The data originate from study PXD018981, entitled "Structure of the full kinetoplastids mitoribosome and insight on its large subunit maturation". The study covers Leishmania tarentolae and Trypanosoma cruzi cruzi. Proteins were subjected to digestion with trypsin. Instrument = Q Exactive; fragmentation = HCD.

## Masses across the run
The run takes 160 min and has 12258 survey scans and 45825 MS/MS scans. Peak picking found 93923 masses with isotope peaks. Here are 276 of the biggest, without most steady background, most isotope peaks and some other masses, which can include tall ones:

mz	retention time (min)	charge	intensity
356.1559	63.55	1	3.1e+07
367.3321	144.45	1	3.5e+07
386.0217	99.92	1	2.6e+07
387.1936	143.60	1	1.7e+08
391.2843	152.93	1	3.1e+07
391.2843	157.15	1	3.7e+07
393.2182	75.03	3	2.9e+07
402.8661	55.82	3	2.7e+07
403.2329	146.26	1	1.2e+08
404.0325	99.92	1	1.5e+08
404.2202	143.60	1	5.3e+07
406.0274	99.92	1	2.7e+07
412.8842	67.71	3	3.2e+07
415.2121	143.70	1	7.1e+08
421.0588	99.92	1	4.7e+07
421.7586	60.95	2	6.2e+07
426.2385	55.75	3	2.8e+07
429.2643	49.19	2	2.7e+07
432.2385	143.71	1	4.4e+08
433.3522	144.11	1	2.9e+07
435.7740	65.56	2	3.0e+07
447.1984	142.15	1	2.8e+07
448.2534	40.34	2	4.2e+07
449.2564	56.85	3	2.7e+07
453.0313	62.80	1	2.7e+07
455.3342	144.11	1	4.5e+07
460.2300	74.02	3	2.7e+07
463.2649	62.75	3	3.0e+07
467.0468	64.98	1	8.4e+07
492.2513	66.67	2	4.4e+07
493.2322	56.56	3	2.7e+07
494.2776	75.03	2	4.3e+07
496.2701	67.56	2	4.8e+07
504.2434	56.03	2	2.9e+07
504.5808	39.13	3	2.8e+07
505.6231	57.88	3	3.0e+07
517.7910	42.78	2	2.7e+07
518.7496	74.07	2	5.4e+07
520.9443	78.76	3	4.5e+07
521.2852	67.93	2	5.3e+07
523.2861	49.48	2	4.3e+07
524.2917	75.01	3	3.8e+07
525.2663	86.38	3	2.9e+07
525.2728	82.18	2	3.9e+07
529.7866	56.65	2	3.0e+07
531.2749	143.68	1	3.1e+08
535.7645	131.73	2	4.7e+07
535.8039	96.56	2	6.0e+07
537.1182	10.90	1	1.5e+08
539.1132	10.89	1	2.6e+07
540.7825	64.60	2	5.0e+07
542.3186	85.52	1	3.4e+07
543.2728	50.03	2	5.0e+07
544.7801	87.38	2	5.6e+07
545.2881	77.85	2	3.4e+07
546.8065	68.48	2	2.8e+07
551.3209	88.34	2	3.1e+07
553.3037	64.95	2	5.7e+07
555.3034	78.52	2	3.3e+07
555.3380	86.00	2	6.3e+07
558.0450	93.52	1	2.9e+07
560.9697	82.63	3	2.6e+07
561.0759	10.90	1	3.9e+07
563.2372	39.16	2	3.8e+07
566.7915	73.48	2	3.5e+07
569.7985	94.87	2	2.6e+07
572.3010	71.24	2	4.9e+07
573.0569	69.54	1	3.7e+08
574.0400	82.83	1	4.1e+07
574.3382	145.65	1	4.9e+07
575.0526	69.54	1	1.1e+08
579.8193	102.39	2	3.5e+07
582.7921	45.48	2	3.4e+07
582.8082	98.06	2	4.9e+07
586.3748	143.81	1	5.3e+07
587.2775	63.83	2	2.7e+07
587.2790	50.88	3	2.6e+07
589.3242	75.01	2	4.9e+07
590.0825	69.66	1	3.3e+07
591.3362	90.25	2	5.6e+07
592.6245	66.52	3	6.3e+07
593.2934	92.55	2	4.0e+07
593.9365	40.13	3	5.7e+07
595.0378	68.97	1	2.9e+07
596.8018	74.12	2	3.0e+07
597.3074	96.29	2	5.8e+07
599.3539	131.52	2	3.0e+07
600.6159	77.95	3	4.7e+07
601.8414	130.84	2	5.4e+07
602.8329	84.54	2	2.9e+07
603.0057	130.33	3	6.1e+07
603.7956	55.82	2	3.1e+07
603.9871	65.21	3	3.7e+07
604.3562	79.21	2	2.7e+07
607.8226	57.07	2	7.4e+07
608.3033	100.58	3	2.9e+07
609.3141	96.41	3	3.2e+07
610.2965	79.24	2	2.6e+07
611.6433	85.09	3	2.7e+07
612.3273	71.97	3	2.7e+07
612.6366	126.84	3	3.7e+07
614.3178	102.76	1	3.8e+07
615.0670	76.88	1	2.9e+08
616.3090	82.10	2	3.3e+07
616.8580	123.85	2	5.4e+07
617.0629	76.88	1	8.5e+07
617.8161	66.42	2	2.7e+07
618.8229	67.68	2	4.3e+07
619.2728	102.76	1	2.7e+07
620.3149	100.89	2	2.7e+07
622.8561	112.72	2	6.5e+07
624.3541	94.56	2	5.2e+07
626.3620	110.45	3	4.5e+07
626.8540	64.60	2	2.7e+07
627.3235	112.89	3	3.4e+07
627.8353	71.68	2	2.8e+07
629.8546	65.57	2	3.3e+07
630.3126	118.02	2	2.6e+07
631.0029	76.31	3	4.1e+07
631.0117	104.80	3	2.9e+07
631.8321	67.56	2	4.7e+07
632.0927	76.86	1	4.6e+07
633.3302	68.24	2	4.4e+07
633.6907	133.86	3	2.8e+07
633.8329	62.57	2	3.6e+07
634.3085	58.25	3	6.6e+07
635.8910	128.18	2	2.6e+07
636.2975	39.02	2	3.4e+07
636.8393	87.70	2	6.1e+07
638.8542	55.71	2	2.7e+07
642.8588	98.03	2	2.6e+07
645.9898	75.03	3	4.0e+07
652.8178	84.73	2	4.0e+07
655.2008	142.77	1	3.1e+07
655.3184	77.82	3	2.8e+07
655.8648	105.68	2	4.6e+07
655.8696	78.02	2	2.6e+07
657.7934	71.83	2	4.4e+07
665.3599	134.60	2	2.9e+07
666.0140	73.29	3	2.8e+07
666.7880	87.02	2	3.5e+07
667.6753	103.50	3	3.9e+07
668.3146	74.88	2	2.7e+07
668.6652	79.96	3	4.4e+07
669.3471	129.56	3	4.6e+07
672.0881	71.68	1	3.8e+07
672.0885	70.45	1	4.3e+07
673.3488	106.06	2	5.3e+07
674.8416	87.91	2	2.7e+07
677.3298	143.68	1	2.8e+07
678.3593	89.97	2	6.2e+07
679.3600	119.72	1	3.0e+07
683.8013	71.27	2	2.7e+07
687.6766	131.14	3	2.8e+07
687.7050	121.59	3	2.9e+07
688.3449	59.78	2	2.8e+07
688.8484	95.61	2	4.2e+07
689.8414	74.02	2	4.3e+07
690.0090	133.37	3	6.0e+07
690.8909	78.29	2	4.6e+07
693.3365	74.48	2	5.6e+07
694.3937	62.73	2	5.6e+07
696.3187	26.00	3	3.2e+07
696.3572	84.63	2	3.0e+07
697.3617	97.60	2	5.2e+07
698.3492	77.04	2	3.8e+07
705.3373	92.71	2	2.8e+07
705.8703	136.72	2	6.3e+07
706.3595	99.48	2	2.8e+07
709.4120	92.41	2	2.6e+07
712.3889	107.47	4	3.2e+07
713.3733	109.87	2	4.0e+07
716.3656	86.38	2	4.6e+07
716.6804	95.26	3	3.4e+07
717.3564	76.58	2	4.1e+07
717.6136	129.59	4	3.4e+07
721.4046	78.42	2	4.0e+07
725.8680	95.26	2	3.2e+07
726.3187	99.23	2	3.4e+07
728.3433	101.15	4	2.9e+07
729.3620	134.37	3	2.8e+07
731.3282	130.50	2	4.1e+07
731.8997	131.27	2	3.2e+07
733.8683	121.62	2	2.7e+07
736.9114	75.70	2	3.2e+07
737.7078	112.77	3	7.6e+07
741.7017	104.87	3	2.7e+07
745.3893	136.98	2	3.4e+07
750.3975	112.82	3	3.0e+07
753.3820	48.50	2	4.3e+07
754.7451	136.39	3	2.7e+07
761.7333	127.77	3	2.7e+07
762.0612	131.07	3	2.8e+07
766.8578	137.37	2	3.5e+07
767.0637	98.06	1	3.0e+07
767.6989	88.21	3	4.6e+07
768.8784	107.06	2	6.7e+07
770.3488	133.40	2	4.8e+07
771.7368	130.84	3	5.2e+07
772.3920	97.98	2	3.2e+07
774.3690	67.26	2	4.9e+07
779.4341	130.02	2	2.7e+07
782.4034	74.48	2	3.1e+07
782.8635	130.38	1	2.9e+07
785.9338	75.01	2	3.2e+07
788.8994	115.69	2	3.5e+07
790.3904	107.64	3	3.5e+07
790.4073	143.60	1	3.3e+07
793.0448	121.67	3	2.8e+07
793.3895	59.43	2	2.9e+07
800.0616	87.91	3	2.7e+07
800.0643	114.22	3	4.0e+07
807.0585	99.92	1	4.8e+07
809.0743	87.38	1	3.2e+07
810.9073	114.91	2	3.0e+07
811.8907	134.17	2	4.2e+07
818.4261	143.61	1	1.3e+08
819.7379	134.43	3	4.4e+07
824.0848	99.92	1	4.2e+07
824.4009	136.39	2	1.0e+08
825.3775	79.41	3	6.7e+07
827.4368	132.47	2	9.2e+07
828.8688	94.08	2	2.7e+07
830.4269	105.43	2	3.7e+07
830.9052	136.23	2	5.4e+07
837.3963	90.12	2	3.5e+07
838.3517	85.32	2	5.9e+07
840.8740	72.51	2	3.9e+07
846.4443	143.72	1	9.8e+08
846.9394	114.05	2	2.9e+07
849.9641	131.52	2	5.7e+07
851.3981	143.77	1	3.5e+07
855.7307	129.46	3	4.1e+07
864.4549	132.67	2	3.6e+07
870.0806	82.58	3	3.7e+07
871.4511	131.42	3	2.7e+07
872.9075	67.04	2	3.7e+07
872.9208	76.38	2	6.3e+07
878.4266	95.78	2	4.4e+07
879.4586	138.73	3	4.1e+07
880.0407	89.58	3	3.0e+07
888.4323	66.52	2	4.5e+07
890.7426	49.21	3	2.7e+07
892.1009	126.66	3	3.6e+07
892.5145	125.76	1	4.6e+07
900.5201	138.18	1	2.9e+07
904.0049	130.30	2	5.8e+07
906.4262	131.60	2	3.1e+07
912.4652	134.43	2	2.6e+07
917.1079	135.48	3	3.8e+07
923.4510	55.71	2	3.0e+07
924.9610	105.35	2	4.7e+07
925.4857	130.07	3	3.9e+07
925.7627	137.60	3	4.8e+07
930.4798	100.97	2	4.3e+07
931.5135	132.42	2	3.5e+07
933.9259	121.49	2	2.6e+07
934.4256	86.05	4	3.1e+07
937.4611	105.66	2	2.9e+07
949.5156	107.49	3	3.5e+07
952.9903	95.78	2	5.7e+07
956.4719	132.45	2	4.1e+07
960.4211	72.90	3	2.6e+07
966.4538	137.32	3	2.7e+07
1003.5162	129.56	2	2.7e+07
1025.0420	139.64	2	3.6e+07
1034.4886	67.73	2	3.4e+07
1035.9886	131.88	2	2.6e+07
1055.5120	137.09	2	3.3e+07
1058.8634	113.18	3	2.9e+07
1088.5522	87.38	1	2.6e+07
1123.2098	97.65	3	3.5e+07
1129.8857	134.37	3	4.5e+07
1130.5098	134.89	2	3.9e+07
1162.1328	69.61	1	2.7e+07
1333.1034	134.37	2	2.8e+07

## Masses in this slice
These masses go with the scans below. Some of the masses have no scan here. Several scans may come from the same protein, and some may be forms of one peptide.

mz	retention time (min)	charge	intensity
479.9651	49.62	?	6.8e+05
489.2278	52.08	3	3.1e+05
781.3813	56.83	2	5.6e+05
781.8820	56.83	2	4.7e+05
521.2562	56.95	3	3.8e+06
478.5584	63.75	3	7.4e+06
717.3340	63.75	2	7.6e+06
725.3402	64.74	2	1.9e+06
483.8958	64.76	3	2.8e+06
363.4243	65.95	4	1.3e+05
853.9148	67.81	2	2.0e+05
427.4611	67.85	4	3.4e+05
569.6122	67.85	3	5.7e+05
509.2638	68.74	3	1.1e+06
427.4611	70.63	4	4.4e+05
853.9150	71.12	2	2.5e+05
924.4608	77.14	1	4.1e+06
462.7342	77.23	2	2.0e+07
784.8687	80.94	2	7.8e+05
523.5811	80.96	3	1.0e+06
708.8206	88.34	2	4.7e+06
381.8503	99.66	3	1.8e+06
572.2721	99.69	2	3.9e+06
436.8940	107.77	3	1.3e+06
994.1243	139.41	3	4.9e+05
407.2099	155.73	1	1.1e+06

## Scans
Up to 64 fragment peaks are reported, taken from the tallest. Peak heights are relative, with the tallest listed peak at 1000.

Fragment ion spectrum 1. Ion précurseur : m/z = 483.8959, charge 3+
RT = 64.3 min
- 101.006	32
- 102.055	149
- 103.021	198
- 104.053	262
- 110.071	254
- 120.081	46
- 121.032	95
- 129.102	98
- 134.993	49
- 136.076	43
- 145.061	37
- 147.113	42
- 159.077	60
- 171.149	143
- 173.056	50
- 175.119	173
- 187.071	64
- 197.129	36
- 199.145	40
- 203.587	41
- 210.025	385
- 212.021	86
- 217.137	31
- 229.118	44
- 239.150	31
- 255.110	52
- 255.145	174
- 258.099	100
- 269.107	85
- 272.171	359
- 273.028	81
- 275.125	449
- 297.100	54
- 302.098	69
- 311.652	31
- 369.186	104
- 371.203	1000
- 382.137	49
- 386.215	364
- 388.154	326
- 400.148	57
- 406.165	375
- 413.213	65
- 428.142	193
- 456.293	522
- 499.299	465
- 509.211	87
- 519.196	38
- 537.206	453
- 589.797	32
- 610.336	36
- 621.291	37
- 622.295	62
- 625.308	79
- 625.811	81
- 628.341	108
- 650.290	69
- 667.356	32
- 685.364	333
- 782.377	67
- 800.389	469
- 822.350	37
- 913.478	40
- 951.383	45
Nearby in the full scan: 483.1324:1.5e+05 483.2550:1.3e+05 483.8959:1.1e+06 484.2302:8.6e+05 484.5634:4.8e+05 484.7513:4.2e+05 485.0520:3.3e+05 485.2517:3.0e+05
Assignments: y1 +R 175.119 | y2 +P 272.171 | y3 +N 386.215 | y4 +I 499.299 | y5 +E 628.341 | y6 +G 685.364 | y7 +D 800.389 | y8 +I 913.478 | b2 +HH 275.125 | b3 +M 406.165 | b3++ 203.587 | b4 +M 537.206 | b4++ 269.107 | b5 +I 650.290 | b8 +DGE 951.383 | y2-NH3 255.145 | y3-NH3 369.186 | y5-H2O 610.336 | y6-H2O 667.356 | y7-H2O 782.377 | b3-H2O 388.154 | b4-H2O 519.196 | a4 509.211 | a5 622.295 | DG-CO internal 145.061 | GE-CO internal 159.077 | DG internal 173.056 | GE internal 187.071 | ID internal 229.118 | DGE internal 302.098 | HMM internal 400.148 | E immonium 102.055 | M immonium 104.053 | H immonium 110.071
Possible peptides:
1. HHMMIDGEINPR [0.99]
From: Rhodanese domain-containing protein (LtaPh_3035700, A0A640KTV9)

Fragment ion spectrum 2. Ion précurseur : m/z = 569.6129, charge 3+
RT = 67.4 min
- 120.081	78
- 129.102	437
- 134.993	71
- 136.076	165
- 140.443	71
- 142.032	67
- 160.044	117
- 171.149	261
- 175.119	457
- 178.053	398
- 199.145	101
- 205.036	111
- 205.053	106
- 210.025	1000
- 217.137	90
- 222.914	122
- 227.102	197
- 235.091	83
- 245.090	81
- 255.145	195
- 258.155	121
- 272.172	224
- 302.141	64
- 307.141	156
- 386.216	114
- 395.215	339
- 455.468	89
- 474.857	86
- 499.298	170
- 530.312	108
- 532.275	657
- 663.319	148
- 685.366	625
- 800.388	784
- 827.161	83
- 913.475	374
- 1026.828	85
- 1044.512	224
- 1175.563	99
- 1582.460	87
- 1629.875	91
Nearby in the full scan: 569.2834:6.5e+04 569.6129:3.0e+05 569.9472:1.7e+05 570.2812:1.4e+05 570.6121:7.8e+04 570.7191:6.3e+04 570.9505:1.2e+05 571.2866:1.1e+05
Relative to scan 1, the neutral mass is about 257.15 Da heavier. The peaks in common include that scan's y1, y2, y3, y4, y6, y7 and y8. Moved by the same mass: that scan's b2 to 532.275 (b4 here), b3 to 663.319 (b5 here).
Assignments: y1 +R 175.119 | y2 +P 272.172 | y3 +N 386.216 | y4 +I 499.298 | y6 +GE 685.366 | y7 +D 800.388 | y8 +I 913.475 | y9 +M 1044.512 | y10 +M 1175.563 | b2 +TR 258.155 | b3 +H 395.215 | b4 +H 532.275 | b5 +M 663.319 | y2-NH3 255.145
Possible peptides:
1. TRHHMMIDGEINPR [0.99]
From: Rhodanese domain-containing protein (LtaPh_3035700, A0A640KTV9)

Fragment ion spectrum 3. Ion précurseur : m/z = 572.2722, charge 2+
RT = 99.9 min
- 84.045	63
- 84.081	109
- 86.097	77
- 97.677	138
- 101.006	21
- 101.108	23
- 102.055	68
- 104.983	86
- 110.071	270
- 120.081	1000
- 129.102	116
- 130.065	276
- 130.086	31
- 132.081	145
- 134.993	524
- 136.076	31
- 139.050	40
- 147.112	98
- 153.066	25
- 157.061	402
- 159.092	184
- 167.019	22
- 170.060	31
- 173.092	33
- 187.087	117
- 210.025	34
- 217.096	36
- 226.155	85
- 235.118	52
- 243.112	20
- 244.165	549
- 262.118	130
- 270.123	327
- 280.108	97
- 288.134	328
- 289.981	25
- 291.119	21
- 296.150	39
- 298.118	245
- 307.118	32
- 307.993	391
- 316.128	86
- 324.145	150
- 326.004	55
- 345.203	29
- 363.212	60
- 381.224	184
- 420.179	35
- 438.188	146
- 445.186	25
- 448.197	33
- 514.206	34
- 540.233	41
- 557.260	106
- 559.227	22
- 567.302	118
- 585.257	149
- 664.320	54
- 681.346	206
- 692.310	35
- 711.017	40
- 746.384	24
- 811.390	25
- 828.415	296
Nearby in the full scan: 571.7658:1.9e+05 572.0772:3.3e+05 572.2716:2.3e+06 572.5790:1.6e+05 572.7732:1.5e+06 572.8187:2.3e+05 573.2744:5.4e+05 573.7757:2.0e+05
Assignments: y1 +K 147.112 | y2 +P 244.165 | y3 +H 381.224 | y4 +W 567.302 | y5 +N 681.346 | y6 +F 828.415 | b2 +EW 316.128 | y1-H2O 129.102 | y1-NH3 130.086 | y2-H2O 226.155 | y3-H2O 363.212 | y5-NH3 664.320 | y6-NH3 811.390 | b2-H2O 298.118 | b3-H2O 445.186 | b4-H2O 559.227 | a1 102.055 | a2 288.134 | HP internal 235.118 | FN internal 262.118 | WH-CO internal 296.150 | WH internal 324.145 | NWH internal 438.188 | WFN internal 448.197 | FNWH internal 585.257 | E-H2O immonium 84.045 | K-NH3 immonium 84.081 | K immonium 101.108 | H immonium 110.071 | F immonium 120.081 | W immonium 159.092
Possible peptides:
1. EWFNWHPK [0.99]
From: Rhodanese domain-containing protein (LtaPh_3035700, A0A640KTV9)

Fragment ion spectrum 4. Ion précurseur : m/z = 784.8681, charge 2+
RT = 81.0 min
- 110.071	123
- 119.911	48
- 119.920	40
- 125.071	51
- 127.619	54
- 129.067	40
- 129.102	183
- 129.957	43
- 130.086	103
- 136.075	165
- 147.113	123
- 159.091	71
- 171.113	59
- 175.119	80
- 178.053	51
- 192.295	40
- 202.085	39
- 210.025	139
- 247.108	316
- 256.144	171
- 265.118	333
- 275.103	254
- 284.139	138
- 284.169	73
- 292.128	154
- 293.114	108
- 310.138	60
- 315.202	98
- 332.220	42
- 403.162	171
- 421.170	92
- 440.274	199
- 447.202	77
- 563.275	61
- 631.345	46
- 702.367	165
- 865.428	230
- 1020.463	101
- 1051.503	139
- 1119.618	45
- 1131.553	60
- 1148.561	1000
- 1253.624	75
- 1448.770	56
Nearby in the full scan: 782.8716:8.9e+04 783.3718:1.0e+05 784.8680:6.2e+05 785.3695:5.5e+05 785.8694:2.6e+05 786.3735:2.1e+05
Assignments: y1 +K 147.113 | y2 +H 284.169 | y3 +R 440.274 | y5 +FD 702.367 | y6 +Y 865.428 | y7 +W 1051.503 | y8 +P 1148.561 | b2 +EY 293.114 | b3 +Q 421.170 | y1-H2O 129.102 | y1-NH3 130.086 | b2-H2O 275.103 | b3-H2O 403.162 | a2 265.118 | PW-CO internal 256.144 | PW internal 284.139 | YQ internal 292.128 | PWY internal 447.202 | H immonium 110.071 | Y immonium 136.075 | W immonium 159.091
Possible peptides:
1. EYQPWYFDRHK [0.99]
From: Rhodanese domain-containing protein (LtaPh_3035700, A0A640KTV9)

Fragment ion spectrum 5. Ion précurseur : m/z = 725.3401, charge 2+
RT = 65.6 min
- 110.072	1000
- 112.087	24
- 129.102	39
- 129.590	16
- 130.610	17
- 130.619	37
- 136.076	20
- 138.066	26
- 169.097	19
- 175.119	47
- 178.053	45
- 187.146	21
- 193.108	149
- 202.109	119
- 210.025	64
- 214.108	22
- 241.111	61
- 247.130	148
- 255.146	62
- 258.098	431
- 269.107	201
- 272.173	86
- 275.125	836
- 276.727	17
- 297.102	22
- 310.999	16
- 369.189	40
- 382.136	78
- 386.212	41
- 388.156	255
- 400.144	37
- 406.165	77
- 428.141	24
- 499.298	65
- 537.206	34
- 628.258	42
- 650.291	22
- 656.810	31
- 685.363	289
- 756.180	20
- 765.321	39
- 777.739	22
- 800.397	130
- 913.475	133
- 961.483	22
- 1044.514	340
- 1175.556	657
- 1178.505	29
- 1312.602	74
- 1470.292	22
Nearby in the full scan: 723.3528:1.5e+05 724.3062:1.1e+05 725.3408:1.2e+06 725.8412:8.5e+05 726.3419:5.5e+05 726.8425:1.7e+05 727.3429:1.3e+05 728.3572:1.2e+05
Same neutral mass as scan 1, at another charge. Shared peaks include scan 1's b5, y1, y2, y3, y4, y6, y7 and y8.
Assignments: y1 +R 175.119 | y2 +P 272.173 | y3 +N 386.212 | y4 +I 499.298 | y6 +GE 685.363 | y7 +D 800.397 | y8 +I 913.475 | y9 +M 1044.514 | y10 +M 1175.556 | y11 +H 1312.602 | y11++ 656.810 | b2 +HH 275.125 | b3 +M 406.165 | b4 +M 537.206 | b5 +I 650.291 | b6 +D 765.321 | b10 1178.505 | y2-NH3 255.146 | y3-NH3 369.189 | b3-H2O 388.156 | a2 247.130 | HM-CO internal 241.111 | HM internal 269.107 | HMM internal 400.144 | H immonium 110.072 | R-NH3 immonium 112.087
Possible peptides:
1. HHMMIDGEINPR [0.99]
From: Rhodanese domain-containing protein (LtaPh_3035700, A0A640KTV9)

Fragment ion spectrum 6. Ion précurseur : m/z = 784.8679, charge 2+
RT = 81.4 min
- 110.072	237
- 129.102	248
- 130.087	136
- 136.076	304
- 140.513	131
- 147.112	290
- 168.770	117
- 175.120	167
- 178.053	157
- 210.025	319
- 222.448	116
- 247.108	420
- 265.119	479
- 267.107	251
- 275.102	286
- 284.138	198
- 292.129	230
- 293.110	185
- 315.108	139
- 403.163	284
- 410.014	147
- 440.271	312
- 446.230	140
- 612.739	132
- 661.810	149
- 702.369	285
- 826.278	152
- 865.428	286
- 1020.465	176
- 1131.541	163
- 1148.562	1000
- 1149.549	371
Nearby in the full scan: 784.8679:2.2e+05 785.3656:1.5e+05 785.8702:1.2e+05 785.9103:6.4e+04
The same precursor as scan 4 and at about the same time. The peaks in common include scan 4's b2, y1, y3, y5, y6 and y8.
Assignments: y1 +K 147.112 | y3 +RH 440.271 | y5 +FD 702.369 | y6 +Y 865.428 | y8 +PW 1148.562 | b2 +EY 293.110 | y1-H2O 129.102 | y1-NH3 130.087 | y8-NH3 1131.541 | b2-H2O 275.102 | b3-H2O 403.163 | a2 265.119 | PW internal 284.138 | YQ internal 292.129 | H immonium 110.072 | Y immonium 136.076
Possible peptides:
1. EYQPWYFDRHK [0.99]
From: Rhodanese domain-containing protein (LtaPh_3035700, A0A640KTV9)

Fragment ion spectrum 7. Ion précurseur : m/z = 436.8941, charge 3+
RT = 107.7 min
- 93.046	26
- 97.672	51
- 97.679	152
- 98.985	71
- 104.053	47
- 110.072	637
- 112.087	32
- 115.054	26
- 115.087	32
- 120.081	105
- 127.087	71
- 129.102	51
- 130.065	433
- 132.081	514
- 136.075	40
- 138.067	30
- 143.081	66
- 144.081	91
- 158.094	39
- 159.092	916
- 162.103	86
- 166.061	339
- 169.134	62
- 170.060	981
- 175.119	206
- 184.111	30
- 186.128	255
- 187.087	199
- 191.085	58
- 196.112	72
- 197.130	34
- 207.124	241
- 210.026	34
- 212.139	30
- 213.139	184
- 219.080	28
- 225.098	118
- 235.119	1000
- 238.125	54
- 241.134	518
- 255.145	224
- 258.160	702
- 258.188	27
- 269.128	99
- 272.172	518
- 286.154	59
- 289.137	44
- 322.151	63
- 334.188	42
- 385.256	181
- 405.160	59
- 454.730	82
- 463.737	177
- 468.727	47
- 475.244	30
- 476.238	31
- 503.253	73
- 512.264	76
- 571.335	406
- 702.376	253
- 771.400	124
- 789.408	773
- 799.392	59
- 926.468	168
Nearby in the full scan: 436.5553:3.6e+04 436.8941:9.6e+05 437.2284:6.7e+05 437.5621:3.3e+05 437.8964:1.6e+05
Assignments: y1 +R 175.119 | y2 +P 272.172 | y3 +L 385.256 | y4 +W 571.335 | y5 +M 702.376 | y6 +S 789.408 | y7 +H 926.468 | y7++ 463.737 | y8++ +P 512.264 | b2 +WV 286.154 | y1-NH3 158.094 | y2-NH3 255.145 | y6-H2O 771.400 | y7-H2O++ 454.730 | y8-H2O++ 503.253 | a2 258.160 | VP-CO internal 169.134 | SM-CO internal 191.085 | VP internal 197.130 | PH-CO internal 207.124 | SM internal 219.080 | HS internal 225.098 | PH internal 235.119 | PHS internal 322.151 | VPH internal 334.188 | SMW internal 405.160 | M immonium 104.053 | H immonium 110.072 | R-NH3 immonium 112.087 | W immonium 159.092
Possible peptides:
1. WVPHSMWLPR [0.99]
From: Rhodanese domain-containing protein (LtaPh_3035700, A0A640KTV9)

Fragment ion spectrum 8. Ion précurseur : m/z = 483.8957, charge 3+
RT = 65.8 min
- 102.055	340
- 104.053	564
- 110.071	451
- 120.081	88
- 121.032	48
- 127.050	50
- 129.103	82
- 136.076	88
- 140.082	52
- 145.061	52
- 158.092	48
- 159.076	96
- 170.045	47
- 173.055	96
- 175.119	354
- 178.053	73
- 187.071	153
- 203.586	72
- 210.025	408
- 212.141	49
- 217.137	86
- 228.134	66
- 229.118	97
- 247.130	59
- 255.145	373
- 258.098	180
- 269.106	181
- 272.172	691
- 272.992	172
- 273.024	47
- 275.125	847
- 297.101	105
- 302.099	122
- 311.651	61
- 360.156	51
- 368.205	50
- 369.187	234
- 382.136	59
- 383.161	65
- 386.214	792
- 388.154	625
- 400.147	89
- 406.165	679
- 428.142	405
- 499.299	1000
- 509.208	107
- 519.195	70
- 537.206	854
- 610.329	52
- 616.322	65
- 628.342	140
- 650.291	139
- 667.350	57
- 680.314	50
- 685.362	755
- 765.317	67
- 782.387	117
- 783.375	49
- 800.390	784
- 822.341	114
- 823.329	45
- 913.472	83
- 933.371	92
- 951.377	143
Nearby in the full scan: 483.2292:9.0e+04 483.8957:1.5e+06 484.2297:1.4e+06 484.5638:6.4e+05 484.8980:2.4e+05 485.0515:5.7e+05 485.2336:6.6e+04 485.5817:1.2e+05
Same neutral mass as scan 5, in a different charge state and at about the same time. Shared peaks include scan 5's b6, y1, y2, y3, y4, y6, y7 and y8.
Assignments: y1 +R 175.119 | y2 +P 272.172 | y3 +N 386.214 | y4 +I 499.299 | y5 +E 628.342 | y6 +G 685.362 | y7 +D 800.390 | y8 +I 913.472 | b2 +HH 275.125 | b3 +M 406.165 | b3++ 203.586 | b4 +M 537.206 | b4++ 269.106 | b5 +I 650.291 | b6 +D 765.317 | b6++ 383.161 | b7 +G 822.341 | b8 +E 951.377 | y1-NH3 158.092 | y2-NH3 255.145 | y3-H2O 368.205 | y3-NH3 369.187 | y5-H2O 610.329 | y6-H2O 667.350 | b3-H2O 388.154 | b4-H2O 519.195 | b8-H2O 933.371 | a2 247.130 | a4 509.208 | DG-CO internal 145.061 | GE-CO internal 159.076 | DG internal 173.055 | GE internal 187.071 | IN internal 228.134 | ID internal 229.118 | DGE internal 302.099 | MID internal 360.156 | HMM internal 400.147 | E immonium 102.055 | M immonium 104.053 | H immonium 110.071
Possible peptides:
1. HHMMIDGEINPR [0.99]
From: Rhodanese domain-containing protein (LtaPh_3035700, A0A640KTV9)

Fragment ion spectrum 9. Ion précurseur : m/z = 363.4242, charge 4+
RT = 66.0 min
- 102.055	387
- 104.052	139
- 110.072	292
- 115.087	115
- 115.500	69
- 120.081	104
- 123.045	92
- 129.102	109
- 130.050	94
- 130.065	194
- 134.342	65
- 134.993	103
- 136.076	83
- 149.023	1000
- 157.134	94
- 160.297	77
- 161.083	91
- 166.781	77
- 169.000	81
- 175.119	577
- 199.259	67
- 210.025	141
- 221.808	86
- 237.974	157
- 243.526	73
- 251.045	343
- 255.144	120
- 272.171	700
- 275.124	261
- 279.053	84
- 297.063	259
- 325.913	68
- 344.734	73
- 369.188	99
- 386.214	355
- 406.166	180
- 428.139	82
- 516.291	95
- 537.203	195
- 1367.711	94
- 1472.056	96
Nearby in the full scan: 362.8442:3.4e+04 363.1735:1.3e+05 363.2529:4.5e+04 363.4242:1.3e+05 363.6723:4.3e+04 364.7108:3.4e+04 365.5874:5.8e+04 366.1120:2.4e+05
Assignments: y1 +R 175.119 | y2 +P 272.171 | y3 +N 386.214 | b2 +HH 275.124 | b3 +M 406.166 | b4 +M 537.203 | y2-NH3 255.144 | y3-NH3 369.188 | E immonium 102.055 | M immonium 104.052 | H immonium 110.072
Possible peptides:
1. HHMMIDGEINPR at M+1 [0.99]
From: Rhodanese domain-containing protein (LtaPh_3035700, A0A640KTV9)

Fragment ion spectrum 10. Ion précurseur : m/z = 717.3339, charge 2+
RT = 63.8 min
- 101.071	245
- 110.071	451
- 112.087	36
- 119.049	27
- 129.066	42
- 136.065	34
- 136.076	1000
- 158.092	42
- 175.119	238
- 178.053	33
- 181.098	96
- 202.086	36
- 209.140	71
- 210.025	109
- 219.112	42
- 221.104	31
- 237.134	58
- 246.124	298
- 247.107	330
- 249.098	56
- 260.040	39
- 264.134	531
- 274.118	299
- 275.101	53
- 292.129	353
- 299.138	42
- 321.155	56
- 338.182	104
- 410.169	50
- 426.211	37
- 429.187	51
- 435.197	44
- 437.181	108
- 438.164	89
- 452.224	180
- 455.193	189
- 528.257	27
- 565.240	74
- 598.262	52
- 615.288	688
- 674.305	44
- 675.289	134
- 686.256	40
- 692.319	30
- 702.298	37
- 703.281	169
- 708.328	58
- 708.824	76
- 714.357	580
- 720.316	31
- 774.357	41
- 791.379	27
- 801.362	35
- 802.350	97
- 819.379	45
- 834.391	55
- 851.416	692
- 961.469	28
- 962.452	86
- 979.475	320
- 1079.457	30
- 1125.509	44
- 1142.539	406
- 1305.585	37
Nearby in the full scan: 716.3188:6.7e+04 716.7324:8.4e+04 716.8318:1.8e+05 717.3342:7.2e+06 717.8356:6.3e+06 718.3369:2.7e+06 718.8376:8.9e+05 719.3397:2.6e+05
Assignments: y1 +R 175.119 | y2 +Y 338.182 | y3 +N 452.224 | y4 +Y 615.288 | y5 +V 714.357 | y6 +H 851.416 | y6++ 426.211 | y7 +Q 979.475 | y8 +Y 1142.539 | b2 +QY 292.129 | b3 +Y 455.193 | b5 +QH 720.316 | b6 +V 819.379 | y1-NH3 158.092 | y2-NH3 321.155 | y3-NH3 435.197 | y4-NH3 598.262 | y6-NH3 834.391 | y7-NH3 962.452 | y8-NH3 1125.509 | b2-H2O 274.118 | b2-NH3 275.101 | b3-H2O 437.181 | b3-NH3 438.164 | b4-H2O 565.240 | b5-H2O 702.298 | b5-NH3 703.281 | b6-H2O 801.362 | b6-NH3 802.350 | b8-NH3 1079.457 | a1 101.071 | a2 264.134 | a5 692.319 | a6 791.379 | precursor-H2O++ 708.328 | precursor-NH3++ 708.824 | HV-CO internal 209.140 | HV internal 237.134 | YQH internal 429.187 | YQHV internal 528.257 | H immonium 110.071 | R-NH3 immonium 112.087 | Y immonium 136.076
Possible peptides:
1. QYYQHVYNYR [0.99]
From: Rhodanese domain-containing protein (LtaPh_3035700, A0A640KTV9)

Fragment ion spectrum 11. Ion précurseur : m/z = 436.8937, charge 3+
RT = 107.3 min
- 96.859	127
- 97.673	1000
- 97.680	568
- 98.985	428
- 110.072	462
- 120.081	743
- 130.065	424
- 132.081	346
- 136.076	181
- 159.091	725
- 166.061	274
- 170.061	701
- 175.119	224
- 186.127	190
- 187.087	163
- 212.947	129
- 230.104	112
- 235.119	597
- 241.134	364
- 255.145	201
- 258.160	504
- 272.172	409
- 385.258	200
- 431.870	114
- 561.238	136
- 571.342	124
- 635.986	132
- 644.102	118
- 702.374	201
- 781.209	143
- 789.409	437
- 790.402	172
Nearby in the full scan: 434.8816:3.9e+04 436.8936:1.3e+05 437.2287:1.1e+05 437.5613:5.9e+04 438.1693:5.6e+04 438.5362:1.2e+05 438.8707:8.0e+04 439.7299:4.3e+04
Same precursor as scan 7 and at about the same time. Shared peaks include scan 7's y1, y2, y3, y4, y5 and y6.
Assignments: y1 +R 175.119 | y2 +P 272.172 | y3 +L 385.258 | y4 +W 571.342 | y5 +M 702.374 | y6 +S 789.409 | y2-NH3 255.145 | a2 258.160 | H immonium 110.072 | W immonium 159.091
Possible peptides:
1. WVPHSMWLPR [0.99]
From: Rhodanese domain-containing protein (LtaPh_3035700, A0A640KTV9)

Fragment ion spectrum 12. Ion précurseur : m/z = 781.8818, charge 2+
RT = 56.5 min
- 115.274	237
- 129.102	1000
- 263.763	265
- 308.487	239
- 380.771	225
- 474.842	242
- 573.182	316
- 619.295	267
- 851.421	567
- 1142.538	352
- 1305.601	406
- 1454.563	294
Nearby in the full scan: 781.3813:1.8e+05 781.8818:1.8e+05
Assignments: y6 851.421 | y8 +YQ 1142.538 | y9 +Y 1305.601
Possible peptides:
1. KQYYQHVYNYR at M+1 [0.90]
From: Rhodanese domain-containing protein (LtaPh_3035700, A0A640KTV9)

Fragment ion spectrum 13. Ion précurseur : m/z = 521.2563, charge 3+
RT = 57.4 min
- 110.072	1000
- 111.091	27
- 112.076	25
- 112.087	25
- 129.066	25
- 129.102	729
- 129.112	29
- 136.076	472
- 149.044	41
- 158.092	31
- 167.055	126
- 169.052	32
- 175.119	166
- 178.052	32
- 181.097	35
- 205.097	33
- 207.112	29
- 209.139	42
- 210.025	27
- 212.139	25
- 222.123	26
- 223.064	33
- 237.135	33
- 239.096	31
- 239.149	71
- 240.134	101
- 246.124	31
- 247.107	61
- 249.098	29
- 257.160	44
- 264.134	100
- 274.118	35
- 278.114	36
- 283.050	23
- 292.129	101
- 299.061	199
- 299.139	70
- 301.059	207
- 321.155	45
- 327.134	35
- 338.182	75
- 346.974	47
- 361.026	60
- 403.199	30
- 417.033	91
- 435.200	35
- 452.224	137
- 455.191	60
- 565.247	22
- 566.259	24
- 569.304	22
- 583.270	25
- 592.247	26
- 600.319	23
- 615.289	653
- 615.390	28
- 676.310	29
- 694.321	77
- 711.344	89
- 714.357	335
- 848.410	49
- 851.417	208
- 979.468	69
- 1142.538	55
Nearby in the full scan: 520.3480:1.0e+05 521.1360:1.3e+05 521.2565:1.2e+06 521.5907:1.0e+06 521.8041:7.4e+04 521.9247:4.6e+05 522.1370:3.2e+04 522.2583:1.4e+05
Against scan 10, this peptide measures about 128.09 Da heavier. Recurring here: that scan's y1, y2, y3, y4, y5, y6, y7 and y8. Shifted by that mass: scan 10's b5 to 848.410 (b6 here).
Assignments: y1 +R 175.119 | y2 +Y 338.182 | y3 +N 452.224 | y4 +Y 615.289 | y5 +V 714.357 | y6 +H 851.417 | y7 +Q 979.468 | y8 +Y 1142.538 | b2 +KQ 257.160 | b5 +YYQ 711.344 | b6 +H 848.410 | b10++ 694.321 | y1-NH3 158.092 | y2-NH3 321.155 | y3-NH3 435.200 | b2-H2O 239.149 | b2-NH3 240.134 | b3-NH3 403.199 | b4-NH3 566.259 | HV-CO internal 209.139 | HV internal 237.135 | QY-CO internal 264.134 | YN internal 278.114 | QY internal 292.129 | YY-CO internal 299.139 | YY internal 327.134 | QYY internal 455.191 | YYQH internal 592.247 | H immonium 110.072 | R-NH3 immonium 112.087 | R immonium 129.112 | Y immonium 136.076
Possible peptides:
1. KQYYQHVYNYR [0.99]
From: Rhodanese domain-containing protein (LtaPh_3035700, A0A640KTV9)

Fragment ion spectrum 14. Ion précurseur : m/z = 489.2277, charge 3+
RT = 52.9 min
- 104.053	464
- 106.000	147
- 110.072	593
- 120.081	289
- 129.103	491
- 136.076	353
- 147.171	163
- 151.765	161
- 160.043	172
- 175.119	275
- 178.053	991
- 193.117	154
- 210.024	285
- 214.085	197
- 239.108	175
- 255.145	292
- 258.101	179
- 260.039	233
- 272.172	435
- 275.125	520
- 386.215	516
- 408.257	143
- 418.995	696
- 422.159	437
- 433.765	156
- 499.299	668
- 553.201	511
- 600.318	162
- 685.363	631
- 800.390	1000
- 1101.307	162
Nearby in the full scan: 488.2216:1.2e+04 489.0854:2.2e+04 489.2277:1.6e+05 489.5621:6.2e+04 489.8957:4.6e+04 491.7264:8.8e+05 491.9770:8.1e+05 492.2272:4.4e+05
Compared with scan 1, this peptide measures about 16.00 Da heavier. Shared peaks include scan 1's b2, y1, y2, y3, y4, y6 and y7. Moved by the same mass: scan 1's b3 to 422.159, b4 to 553.201.
Assignments: y1 +R 175.119 | y2 +P 272.172 | y3 +N 386.215 | y4 +I 499.299 | y6 +GE 685.363 | y7 +D 800.390 | b2 +HH 275.125 | b3 +M(+15.99) 422.159 | b4 +M 553.201 | y2-NH3 255.145 | M immonium 104.053 | H immonium 110.072
Possible peptides:
1. HHM(+15.99)MIDGEINPR [0.85]
2. HHMM(+15.99)IDGEINPR [0.15]
Same sequence; the site is what is uncertain.
From: Rhodanese domain-containing protein (LtaPh_3035700, A0A640KTV9)

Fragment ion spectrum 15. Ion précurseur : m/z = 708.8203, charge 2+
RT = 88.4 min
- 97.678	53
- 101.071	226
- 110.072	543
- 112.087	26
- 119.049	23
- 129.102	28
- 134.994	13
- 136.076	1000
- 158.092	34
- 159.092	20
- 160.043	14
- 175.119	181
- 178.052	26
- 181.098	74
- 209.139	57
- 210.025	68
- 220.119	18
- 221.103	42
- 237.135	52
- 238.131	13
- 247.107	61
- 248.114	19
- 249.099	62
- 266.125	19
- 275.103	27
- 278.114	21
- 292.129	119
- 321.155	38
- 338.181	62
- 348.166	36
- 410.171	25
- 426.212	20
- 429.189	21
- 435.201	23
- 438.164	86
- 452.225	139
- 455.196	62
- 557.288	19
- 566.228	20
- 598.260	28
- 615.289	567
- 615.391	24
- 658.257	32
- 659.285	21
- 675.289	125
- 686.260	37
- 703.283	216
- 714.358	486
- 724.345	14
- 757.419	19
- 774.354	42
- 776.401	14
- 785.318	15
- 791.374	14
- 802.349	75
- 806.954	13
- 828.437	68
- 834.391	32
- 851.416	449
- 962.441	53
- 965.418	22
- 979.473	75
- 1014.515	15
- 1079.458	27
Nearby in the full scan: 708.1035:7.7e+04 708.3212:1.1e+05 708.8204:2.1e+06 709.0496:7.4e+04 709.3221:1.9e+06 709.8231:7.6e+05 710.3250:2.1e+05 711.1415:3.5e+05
Against scan 10, the neutral mass is about 17.03 Da lighter. Recurring here: that scan's y1, y2, y3, y4, y5, y6, y6++ and y7. Moved by the same mass: scan 10's b2 to 275.103, b3 to 438.164, b5 to 703.283, b6 to 802.349.
Assignments: y1 +R 175.119 | y2 +Y 338.181 | y3 +N 452.225 | y4 +Y 615.289 | y5 +V 714.358 | y6 +H 851.416 | y6++ 426.212 | y7 +Q 979.473 | b2 +(-17.03)-QY 275.103 | b3 +Y 438.164 | b4 +Q 566.228 | b5 +H 703.283 | b6 +V 802.349 | b7 +Y 965.418 | b8 +N 1079.458 | y1-NH3 158.092 | y2-NH3 321.155 | y3-NH3 435.201 | y4-NH3 598.260 | y6-NH3 834.391 | y7-NH3 962.441 | b5-NH3 686.260 | b6-NH3 785.318 | a2 247.107 | a3 410.171 | a5 675.289 | a6 774.354 | HV-CO internal 209.139 | HV internal 237.135 | QH-CO internal 238.131 | QH internal 266.125 | YN internal 278.114 | YQ internal 292.129 | YQH internal 429.189 | YYQ internal 455.196 | Q immonium 101.071 | H immonium 110.072 | R-NH3 immonium 112.087 | Y immonium 136.076
Possible peptides:
1. (-17.03)-QYYQHVYNYR [0.99]
From: Rhodanese domain-containing protein (LtaPh_3035700, A0A640KTV9)

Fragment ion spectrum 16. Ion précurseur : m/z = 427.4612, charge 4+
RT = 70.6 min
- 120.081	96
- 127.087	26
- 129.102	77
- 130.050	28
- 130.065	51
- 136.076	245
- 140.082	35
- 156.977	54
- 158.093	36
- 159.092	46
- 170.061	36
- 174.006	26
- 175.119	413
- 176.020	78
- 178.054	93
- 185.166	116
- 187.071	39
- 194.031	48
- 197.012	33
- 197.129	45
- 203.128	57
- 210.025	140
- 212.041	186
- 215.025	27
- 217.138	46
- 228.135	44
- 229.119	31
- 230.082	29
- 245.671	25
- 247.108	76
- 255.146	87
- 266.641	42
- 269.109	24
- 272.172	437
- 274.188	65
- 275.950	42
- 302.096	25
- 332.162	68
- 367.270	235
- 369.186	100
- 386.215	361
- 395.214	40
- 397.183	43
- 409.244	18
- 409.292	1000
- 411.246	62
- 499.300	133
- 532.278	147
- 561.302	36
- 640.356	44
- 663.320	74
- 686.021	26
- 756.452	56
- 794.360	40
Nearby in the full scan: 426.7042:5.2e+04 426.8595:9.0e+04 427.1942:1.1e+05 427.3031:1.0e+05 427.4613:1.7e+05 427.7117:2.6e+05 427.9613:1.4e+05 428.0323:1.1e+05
The same neutral mass as scan 2, at another charge, but 3 min later. The peaks in common include scan 2's b3, b4, b5, y1, y2, y3 and y4.
Assignments: y1 +R 175.119 | y2 +P 272.172 | y3 +N 386.215 | y4 +I 499.300 | b3 +TRH 395.214 | b4 +H 532.278 | b4++ 266.641 | b5 +M 663.320 | b5++ 332.162 | b6 +M 794.360 | y1-NH3 158.093 | y2-NH3 255.146 | y3-NH3 369.186 | DGE internal 302.096
Possible peptides:
1. TRHHMMIDGEINPR [0.99]
From: Rhodanese domain-containing protein (LtaPh_3035700, A0A640KTV9)

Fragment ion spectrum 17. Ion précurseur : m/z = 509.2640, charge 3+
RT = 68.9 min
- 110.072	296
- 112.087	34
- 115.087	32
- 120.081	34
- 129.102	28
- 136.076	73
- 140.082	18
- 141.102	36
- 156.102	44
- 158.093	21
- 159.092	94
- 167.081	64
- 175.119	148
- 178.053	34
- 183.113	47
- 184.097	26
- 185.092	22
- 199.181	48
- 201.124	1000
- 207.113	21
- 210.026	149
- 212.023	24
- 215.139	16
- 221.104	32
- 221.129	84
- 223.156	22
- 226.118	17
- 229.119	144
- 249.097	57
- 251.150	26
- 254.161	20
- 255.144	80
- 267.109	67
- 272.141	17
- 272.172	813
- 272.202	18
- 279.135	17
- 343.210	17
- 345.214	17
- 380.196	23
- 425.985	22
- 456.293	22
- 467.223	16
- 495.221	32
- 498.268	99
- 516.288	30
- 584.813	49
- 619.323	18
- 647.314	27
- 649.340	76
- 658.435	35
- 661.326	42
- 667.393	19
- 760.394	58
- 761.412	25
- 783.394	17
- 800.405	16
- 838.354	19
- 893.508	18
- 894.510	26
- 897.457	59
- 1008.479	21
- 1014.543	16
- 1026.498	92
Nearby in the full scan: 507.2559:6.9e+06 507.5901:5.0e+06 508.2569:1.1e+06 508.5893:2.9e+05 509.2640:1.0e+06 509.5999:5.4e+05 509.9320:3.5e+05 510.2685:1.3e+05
Assignments: y1 +R 175.119 | y2 +P 272.172 | y4 +PE 498.268 | y5 +Y 661.326 | y8++ +LTR 516.288 | y9++ +H 584.813 | y10++ +E 649.340 | b2 +DI 229.119 | b4 +EH 495.221 | y1-NH3 158.093 | y2-H2O 254.161 | y2-NH3 255.144 | y6-NH3 800.405 | y8-NH3 1014.543 | a2 201.124 | a4 467.223 | LT internal 215.139 | HL-CO internal 223.156 | EH-H2O internal 249.097 | HL internal 251.150 | EH internal 267.109 | IEH internal 380.196 | H immonium 110.072 | R-NH3 immonium 112.087 | Y immonium 136.076
Possible peptides:
1. DIEHLTRYPEPR [0.99]
From: Rhodanese domain-containing protein (LtaPh_3035700, A0A640KTV9)

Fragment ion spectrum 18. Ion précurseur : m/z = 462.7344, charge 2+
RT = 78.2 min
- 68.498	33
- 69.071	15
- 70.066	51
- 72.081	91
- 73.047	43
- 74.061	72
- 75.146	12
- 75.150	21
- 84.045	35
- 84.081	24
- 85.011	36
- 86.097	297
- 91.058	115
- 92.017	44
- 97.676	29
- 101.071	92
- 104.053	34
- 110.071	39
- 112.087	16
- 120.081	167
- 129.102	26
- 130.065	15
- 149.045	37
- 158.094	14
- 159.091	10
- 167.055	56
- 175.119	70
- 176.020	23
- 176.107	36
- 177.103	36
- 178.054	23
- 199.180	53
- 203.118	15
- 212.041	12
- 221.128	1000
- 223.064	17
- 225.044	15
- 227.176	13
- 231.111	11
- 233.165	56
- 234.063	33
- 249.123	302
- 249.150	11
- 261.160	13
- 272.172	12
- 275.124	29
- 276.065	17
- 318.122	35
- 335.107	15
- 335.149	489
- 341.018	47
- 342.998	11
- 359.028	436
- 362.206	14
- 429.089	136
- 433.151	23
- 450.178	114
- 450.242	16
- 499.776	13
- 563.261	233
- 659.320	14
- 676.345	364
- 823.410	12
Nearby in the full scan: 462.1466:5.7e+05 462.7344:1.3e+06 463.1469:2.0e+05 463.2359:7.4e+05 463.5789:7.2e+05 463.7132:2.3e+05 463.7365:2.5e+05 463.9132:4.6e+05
Assignments: y1 +R 175.119 | y2 +C(+57.02) 335.149 | y3 +D 450.178 | y4 +I 563.261 | y5 +I 676.345 | y6 +F 823.410 | b2 +TF 249.123 | b3 +I 362.206 | y1-NH3 158.094 | y2-NH3 318.122 | y3-NH3 433.151 | y5-NH3 659.320 | b2-H2O 231.111 | a1 74.061 | a2 221.128 | II-CO internal 199.180 | II internal 227.176 | FI-CO internal 233.165 | FI internal 261.160 | DC(+57.02) internal 276.065 | L/I immonium 86.097 | R-NH3 immonium 112.087 | F immonium 120.081
Possible peptides:
1. TFIIDC(+57.02)R [0.99]
From: Rhodanese domain-containing protein (LtaPh_3035700, A0A640KTV9)

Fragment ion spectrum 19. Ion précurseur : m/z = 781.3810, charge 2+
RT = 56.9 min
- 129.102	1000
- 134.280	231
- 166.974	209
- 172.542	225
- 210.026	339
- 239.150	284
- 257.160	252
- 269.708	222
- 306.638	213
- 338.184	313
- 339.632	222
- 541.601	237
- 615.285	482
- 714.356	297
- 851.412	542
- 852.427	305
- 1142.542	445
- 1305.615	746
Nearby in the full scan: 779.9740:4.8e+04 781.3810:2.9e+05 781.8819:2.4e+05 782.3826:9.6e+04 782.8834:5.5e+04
Same neutral mass as scan 13, in a different charge state. The peaks in common include that scan's b2, y2, y4, y5, y6 and y8.
Assignments: y2 +YR 338.184 | y4 +YN 615.285 | y5 +V 714.356 | y6 +H 851.412 | y8 +YQ 1142.542 | y9 +Y 1305.615 | b2 +KQ 257.160 | b2-H2O 239.150
Possible peptides:
1. KQYYQHVYNYR [0.99]
From: Rhodanese domain-containing protein (LtaPh_3035700, A0A640KTV9)

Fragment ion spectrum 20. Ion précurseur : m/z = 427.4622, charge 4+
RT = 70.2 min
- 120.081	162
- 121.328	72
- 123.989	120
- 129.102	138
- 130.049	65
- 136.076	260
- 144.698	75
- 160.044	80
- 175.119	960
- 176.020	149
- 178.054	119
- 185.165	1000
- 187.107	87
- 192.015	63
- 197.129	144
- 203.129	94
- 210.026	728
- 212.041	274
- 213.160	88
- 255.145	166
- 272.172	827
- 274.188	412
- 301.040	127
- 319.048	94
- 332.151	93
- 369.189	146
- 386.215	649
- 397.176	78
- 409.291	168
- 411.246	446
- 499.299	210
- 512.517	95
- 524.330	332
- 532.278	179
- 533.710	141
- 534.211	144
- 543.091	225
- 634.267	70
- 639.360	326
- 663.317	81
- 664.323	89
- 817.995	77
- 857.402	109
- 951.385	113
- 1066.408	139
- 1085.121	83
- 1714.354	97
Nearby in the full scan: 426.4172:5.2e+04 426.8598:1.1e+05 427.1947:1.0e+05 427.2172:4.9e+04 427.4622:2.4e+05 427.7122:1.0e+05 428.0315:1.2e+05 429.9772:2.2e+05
Same neutral mass as scan 2, at another charge, but 3 min later. Recurring here: that scan's b4, b5, y1, y2, y3 and y4.
Assignments: y1 +R 175.119 | y2 +P 272.172 | y3 +N 386.215 | y4 +I 499.299 | b4 532.278 | b5 +M 663.317 | y2-NH3 255.145 | y3-NH3 369.189
Possible peptides:
1. TRHHMMIDGEINPR [0.90]
From: Rhodanese domain-containing protein (LtaPh_3035700, A0A640KTV9)

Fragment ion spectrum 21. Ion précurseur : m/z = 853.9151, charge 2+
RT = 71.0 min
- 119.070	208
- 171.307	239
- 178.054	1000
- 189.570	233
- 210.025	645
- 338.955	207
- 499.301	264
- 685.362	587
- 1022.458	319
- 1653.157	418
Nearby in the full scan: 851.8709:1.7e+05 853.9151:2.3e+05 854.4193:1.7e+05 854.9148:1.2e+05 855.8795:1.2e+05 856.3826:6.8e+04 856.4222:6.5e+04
Against scan 5, the neutral mass is about 257.15 Da heavier. The peaks in common include that scan's y4 and y6. Moved by the same mass: scan 5's b6 to 1022.458 (b8 here).
Assignments: y4 499.301 | y6 +GE 685.362 | b8 1022.458
Possible peptides:
1. TRHHMMIDGEINPR [0.60]
From: Rhodanese domain-containing protein (LtaPh_3035700, A0A640KTV9), if the peptide is right

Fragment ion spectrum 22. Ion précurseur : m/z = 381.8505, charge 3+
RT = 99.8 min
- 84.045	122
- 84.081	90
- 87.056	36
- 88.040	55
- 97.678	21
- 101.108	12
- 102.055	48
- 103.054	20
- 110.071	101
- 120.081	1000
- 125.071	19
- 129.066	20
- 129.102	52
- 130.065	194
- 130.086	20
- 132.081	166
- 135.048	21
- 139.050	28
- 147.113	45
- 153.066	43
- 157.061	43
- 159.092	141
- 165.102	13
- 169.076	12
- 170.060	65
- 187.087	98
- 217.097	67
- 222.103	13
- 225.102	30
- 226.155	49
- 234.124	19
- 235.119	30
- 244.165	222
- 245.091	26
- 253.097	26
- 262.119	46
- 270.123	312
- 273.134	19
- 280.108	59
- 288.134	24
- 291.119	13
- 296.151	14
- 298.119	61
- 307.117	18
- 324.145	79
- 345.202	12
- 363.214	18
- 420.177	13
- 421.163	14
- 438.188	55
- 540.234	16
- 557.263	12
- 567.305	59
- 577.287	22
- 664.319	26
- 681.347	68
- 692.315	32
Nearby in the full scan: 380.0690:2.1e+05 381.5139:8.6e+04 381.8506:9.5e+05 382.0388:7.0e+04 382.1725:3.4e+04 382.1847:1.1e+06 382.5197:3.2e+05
The same neutral mass as scan 3, in a different charge state and at about the same time. The peaks in common include scan 3's y1, y2, y4 and y5.
Assignments: y1 +K 147.113 | y2 +P 244.165 | y4 +WH 567.305 | y5 +N 681.347 | y1-H2O 129.102 | y1-NH3 130.086 | y2-H2O 226.155 | y3-H2O 363.214 | y5-NH3 664.319 | b2-H2O 298.119 | a1 102.055 | a2 288.134 | FN-CO internal 234.124 | HP internal 235.119 | FN internal 262.119 | WH-CO internal 296.151 | WH internal 324.145 | NWH internal 438.188 | E-H2O immonium 84.045 | K-NH3 immonium 84.081 | N immonium 87.056 | K immonium 101.108 | H immonium 110.071 | F immonium 120.081 | W immonium 159.092
Possible peptides:
1. EWFNWHPK [0.99]
From: Rhodanese domain-containing protein (LtaPh_3035700, A0A640KTV9)

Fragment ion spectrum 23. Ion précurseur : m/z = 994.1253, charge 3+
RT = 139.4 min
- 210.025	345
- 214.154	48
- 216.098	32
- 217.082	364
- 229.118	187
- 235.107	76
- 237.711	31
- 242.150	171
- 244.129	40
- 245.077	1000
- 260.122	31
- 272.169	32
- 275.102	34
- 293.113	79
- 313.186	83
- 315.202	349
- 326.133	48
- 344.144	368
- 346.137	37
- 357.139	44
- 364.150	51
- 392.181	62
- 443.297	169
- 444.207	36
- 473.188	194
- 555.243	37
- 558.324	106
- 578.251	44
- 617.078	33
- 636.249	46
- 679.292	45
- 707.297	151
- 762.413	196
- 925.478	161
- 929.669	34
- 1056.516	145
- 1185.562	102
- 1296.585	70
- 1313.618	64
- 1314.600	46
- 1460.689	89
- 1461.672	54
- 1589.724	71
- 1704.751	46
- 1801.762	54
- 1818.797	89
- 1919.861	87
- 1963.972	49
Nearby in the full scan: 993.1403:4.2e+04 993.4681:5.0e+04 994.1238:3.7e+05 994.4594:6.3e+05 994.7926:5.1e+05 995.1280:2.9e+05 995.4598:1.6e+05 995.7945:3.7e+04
Assignments: y3 +PAK 315.202 | y4 +K 443.297 | y5 +D 558.324 | y7 +GF 762.413 | y8 +Y 925.478 | y9 +M 1056.516 | y10 +E 1185.562 | y11 +Q 1313.618 | y12 +F 1460.689 | y13 +E 1589.724 | y14 +D 1704.751 | y15 +N 1818.797 | y16 +T 1919.861 | b2 +DE 245.077 | b3 +V 344.144 | b4 +E 473.188 | b5 +Y 636.249 | y11-NH3 1296.585 | y15-NH3 1801.762 | b3-H2O 326.133 | a2 217.082 | LQ-CO internal 214.154 | TN internal 216.098 | EV internal 229.118 | YA internal 235.107 | LQ internal 242.150 | DK internal 244.129 | EY-H2O internal 275.102 | EY internal 293.113 | ALQ internal 313.186 | EYA-H2O internal 346.137 | EYA internal 364.150 | VEY internal 392.181 | LTND internal 444.207
Possible peptides:
1. DEVEYALQLTNDEFQEMYGFDKPAK [0.99]
From: Rhodanese domain-containing protein (LtaPh_3035700, A0A640KTV9)

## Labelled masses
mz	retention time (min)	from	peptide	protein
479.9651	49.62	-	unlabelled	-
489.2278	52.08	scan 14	HHM(+15.99)MIDGEINPR (site uncertain)	Rhodanese domain-containing protein (A0A640KTV9)
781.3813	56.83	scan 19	KQYYQHVYNYR	Rhodanese domain-containing protein (A0A640KTV9)
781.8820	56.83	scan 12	KQYYQHVYNYR at M+1	Rhodanese domain-containing protein (A0A640KTV9)
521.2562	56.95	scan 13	KQYYQHVYNYR	Rhodanese domain-containing protein (A0A640KTV9)
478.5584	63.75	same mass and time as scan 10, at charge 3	QYYQHVYNYR	Rhodanese domain-containing protein (A0A640KTV9)
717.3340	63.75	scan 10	QYYQHVYNYR	Rhodanese domain-containing protein (A0A640KTV9)
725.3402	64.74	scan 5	HHMMIDGEINPR	Rhodanese domain-containing protein (A0A640KTV9)
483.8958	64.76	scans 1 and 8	HHMMIDGEINPR	Rhodanese domain-containing protein (A0A640KTV9)
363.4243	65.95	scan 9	HHMMIDGEINPR at M+1	Rhodanese domain-containing protein (A0A640KTV9)
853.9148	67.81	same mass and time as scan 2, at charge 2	TRHHMMIDGEINPR	Rhodanese domain-containing protein (A0A640KTV9)
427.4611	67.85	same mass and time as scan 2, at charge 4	TRHHMMIDGEINPR	Rhodanese domain-containing protein (A0A640KTV9)
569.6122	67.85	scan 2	TRHHMMIDGEINPR	Rhodanese domain-containing protein (A0A640KTV9)
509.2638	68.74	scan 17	DIEHLTRYPEPR	Rhodanese domain-containing protein (A0A640KTV9)
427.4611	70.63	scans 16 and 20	TRHHMMIDGEINPR	Rhodanese domain-containing protein (A0A640KTV9)
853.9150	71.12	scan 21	TRHHMMIDGEINPR (uncertain)	Rhodanese domain-containing protein (A0A640KTV9), if the peptide is right
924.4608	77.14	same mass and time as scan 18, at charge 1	TFIIDC(+57.02)R	Rhodanese domain-containing protein (A0A640KTV9)
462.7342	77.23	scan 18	TFIIDC(+57.02)R	Rhodanese domain-containing protein (A0A640KTV9)
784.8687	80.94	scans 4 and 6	EYQPWYFDRHK	Rhodanese domain-containing protein (A0A640KTV9)
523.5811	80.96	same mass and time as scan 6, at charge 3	EYQPWYFDRHK	Rhodanese domain-containing protein (A0A640KTV9)
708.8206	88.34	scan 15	(-17.03)-QYYQHVYNYR	Rhodanese domain-containing protein (A0A640KTV9)
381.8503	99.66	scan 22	EWFNWHPK	Rhodanese domain-containing protein (A0A640KTV9)
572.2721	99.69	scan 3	EWFNWHPK	Rhodanese domain-containing protein (A0A640KTV9)
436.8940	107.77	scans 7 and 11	WVPHSMWLPR	Rhodanese domain-containing protein (A0A640KTV9)
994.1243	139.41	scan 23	DEVEYALQLTNDEFQEMYGFDKPAK	Rhodanese domain-containing protein (A0A640KTV9)
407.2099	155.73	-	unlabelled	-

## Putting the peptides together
- Scans 1, 2, 3, 4, 5, 6, 7, 8, 9, 10, 11, 12, 13, 14, 15, 16, 17, 18, 19, 20, 22 and 23: 10 peptides of Rhodanese domain-containing protein (LtaPh_3035700, A0A640KTV9). These scans cover residues 14-46, 69-87, 96-130 and 153-163 of its 247 residues. Scan 21 may belong here too.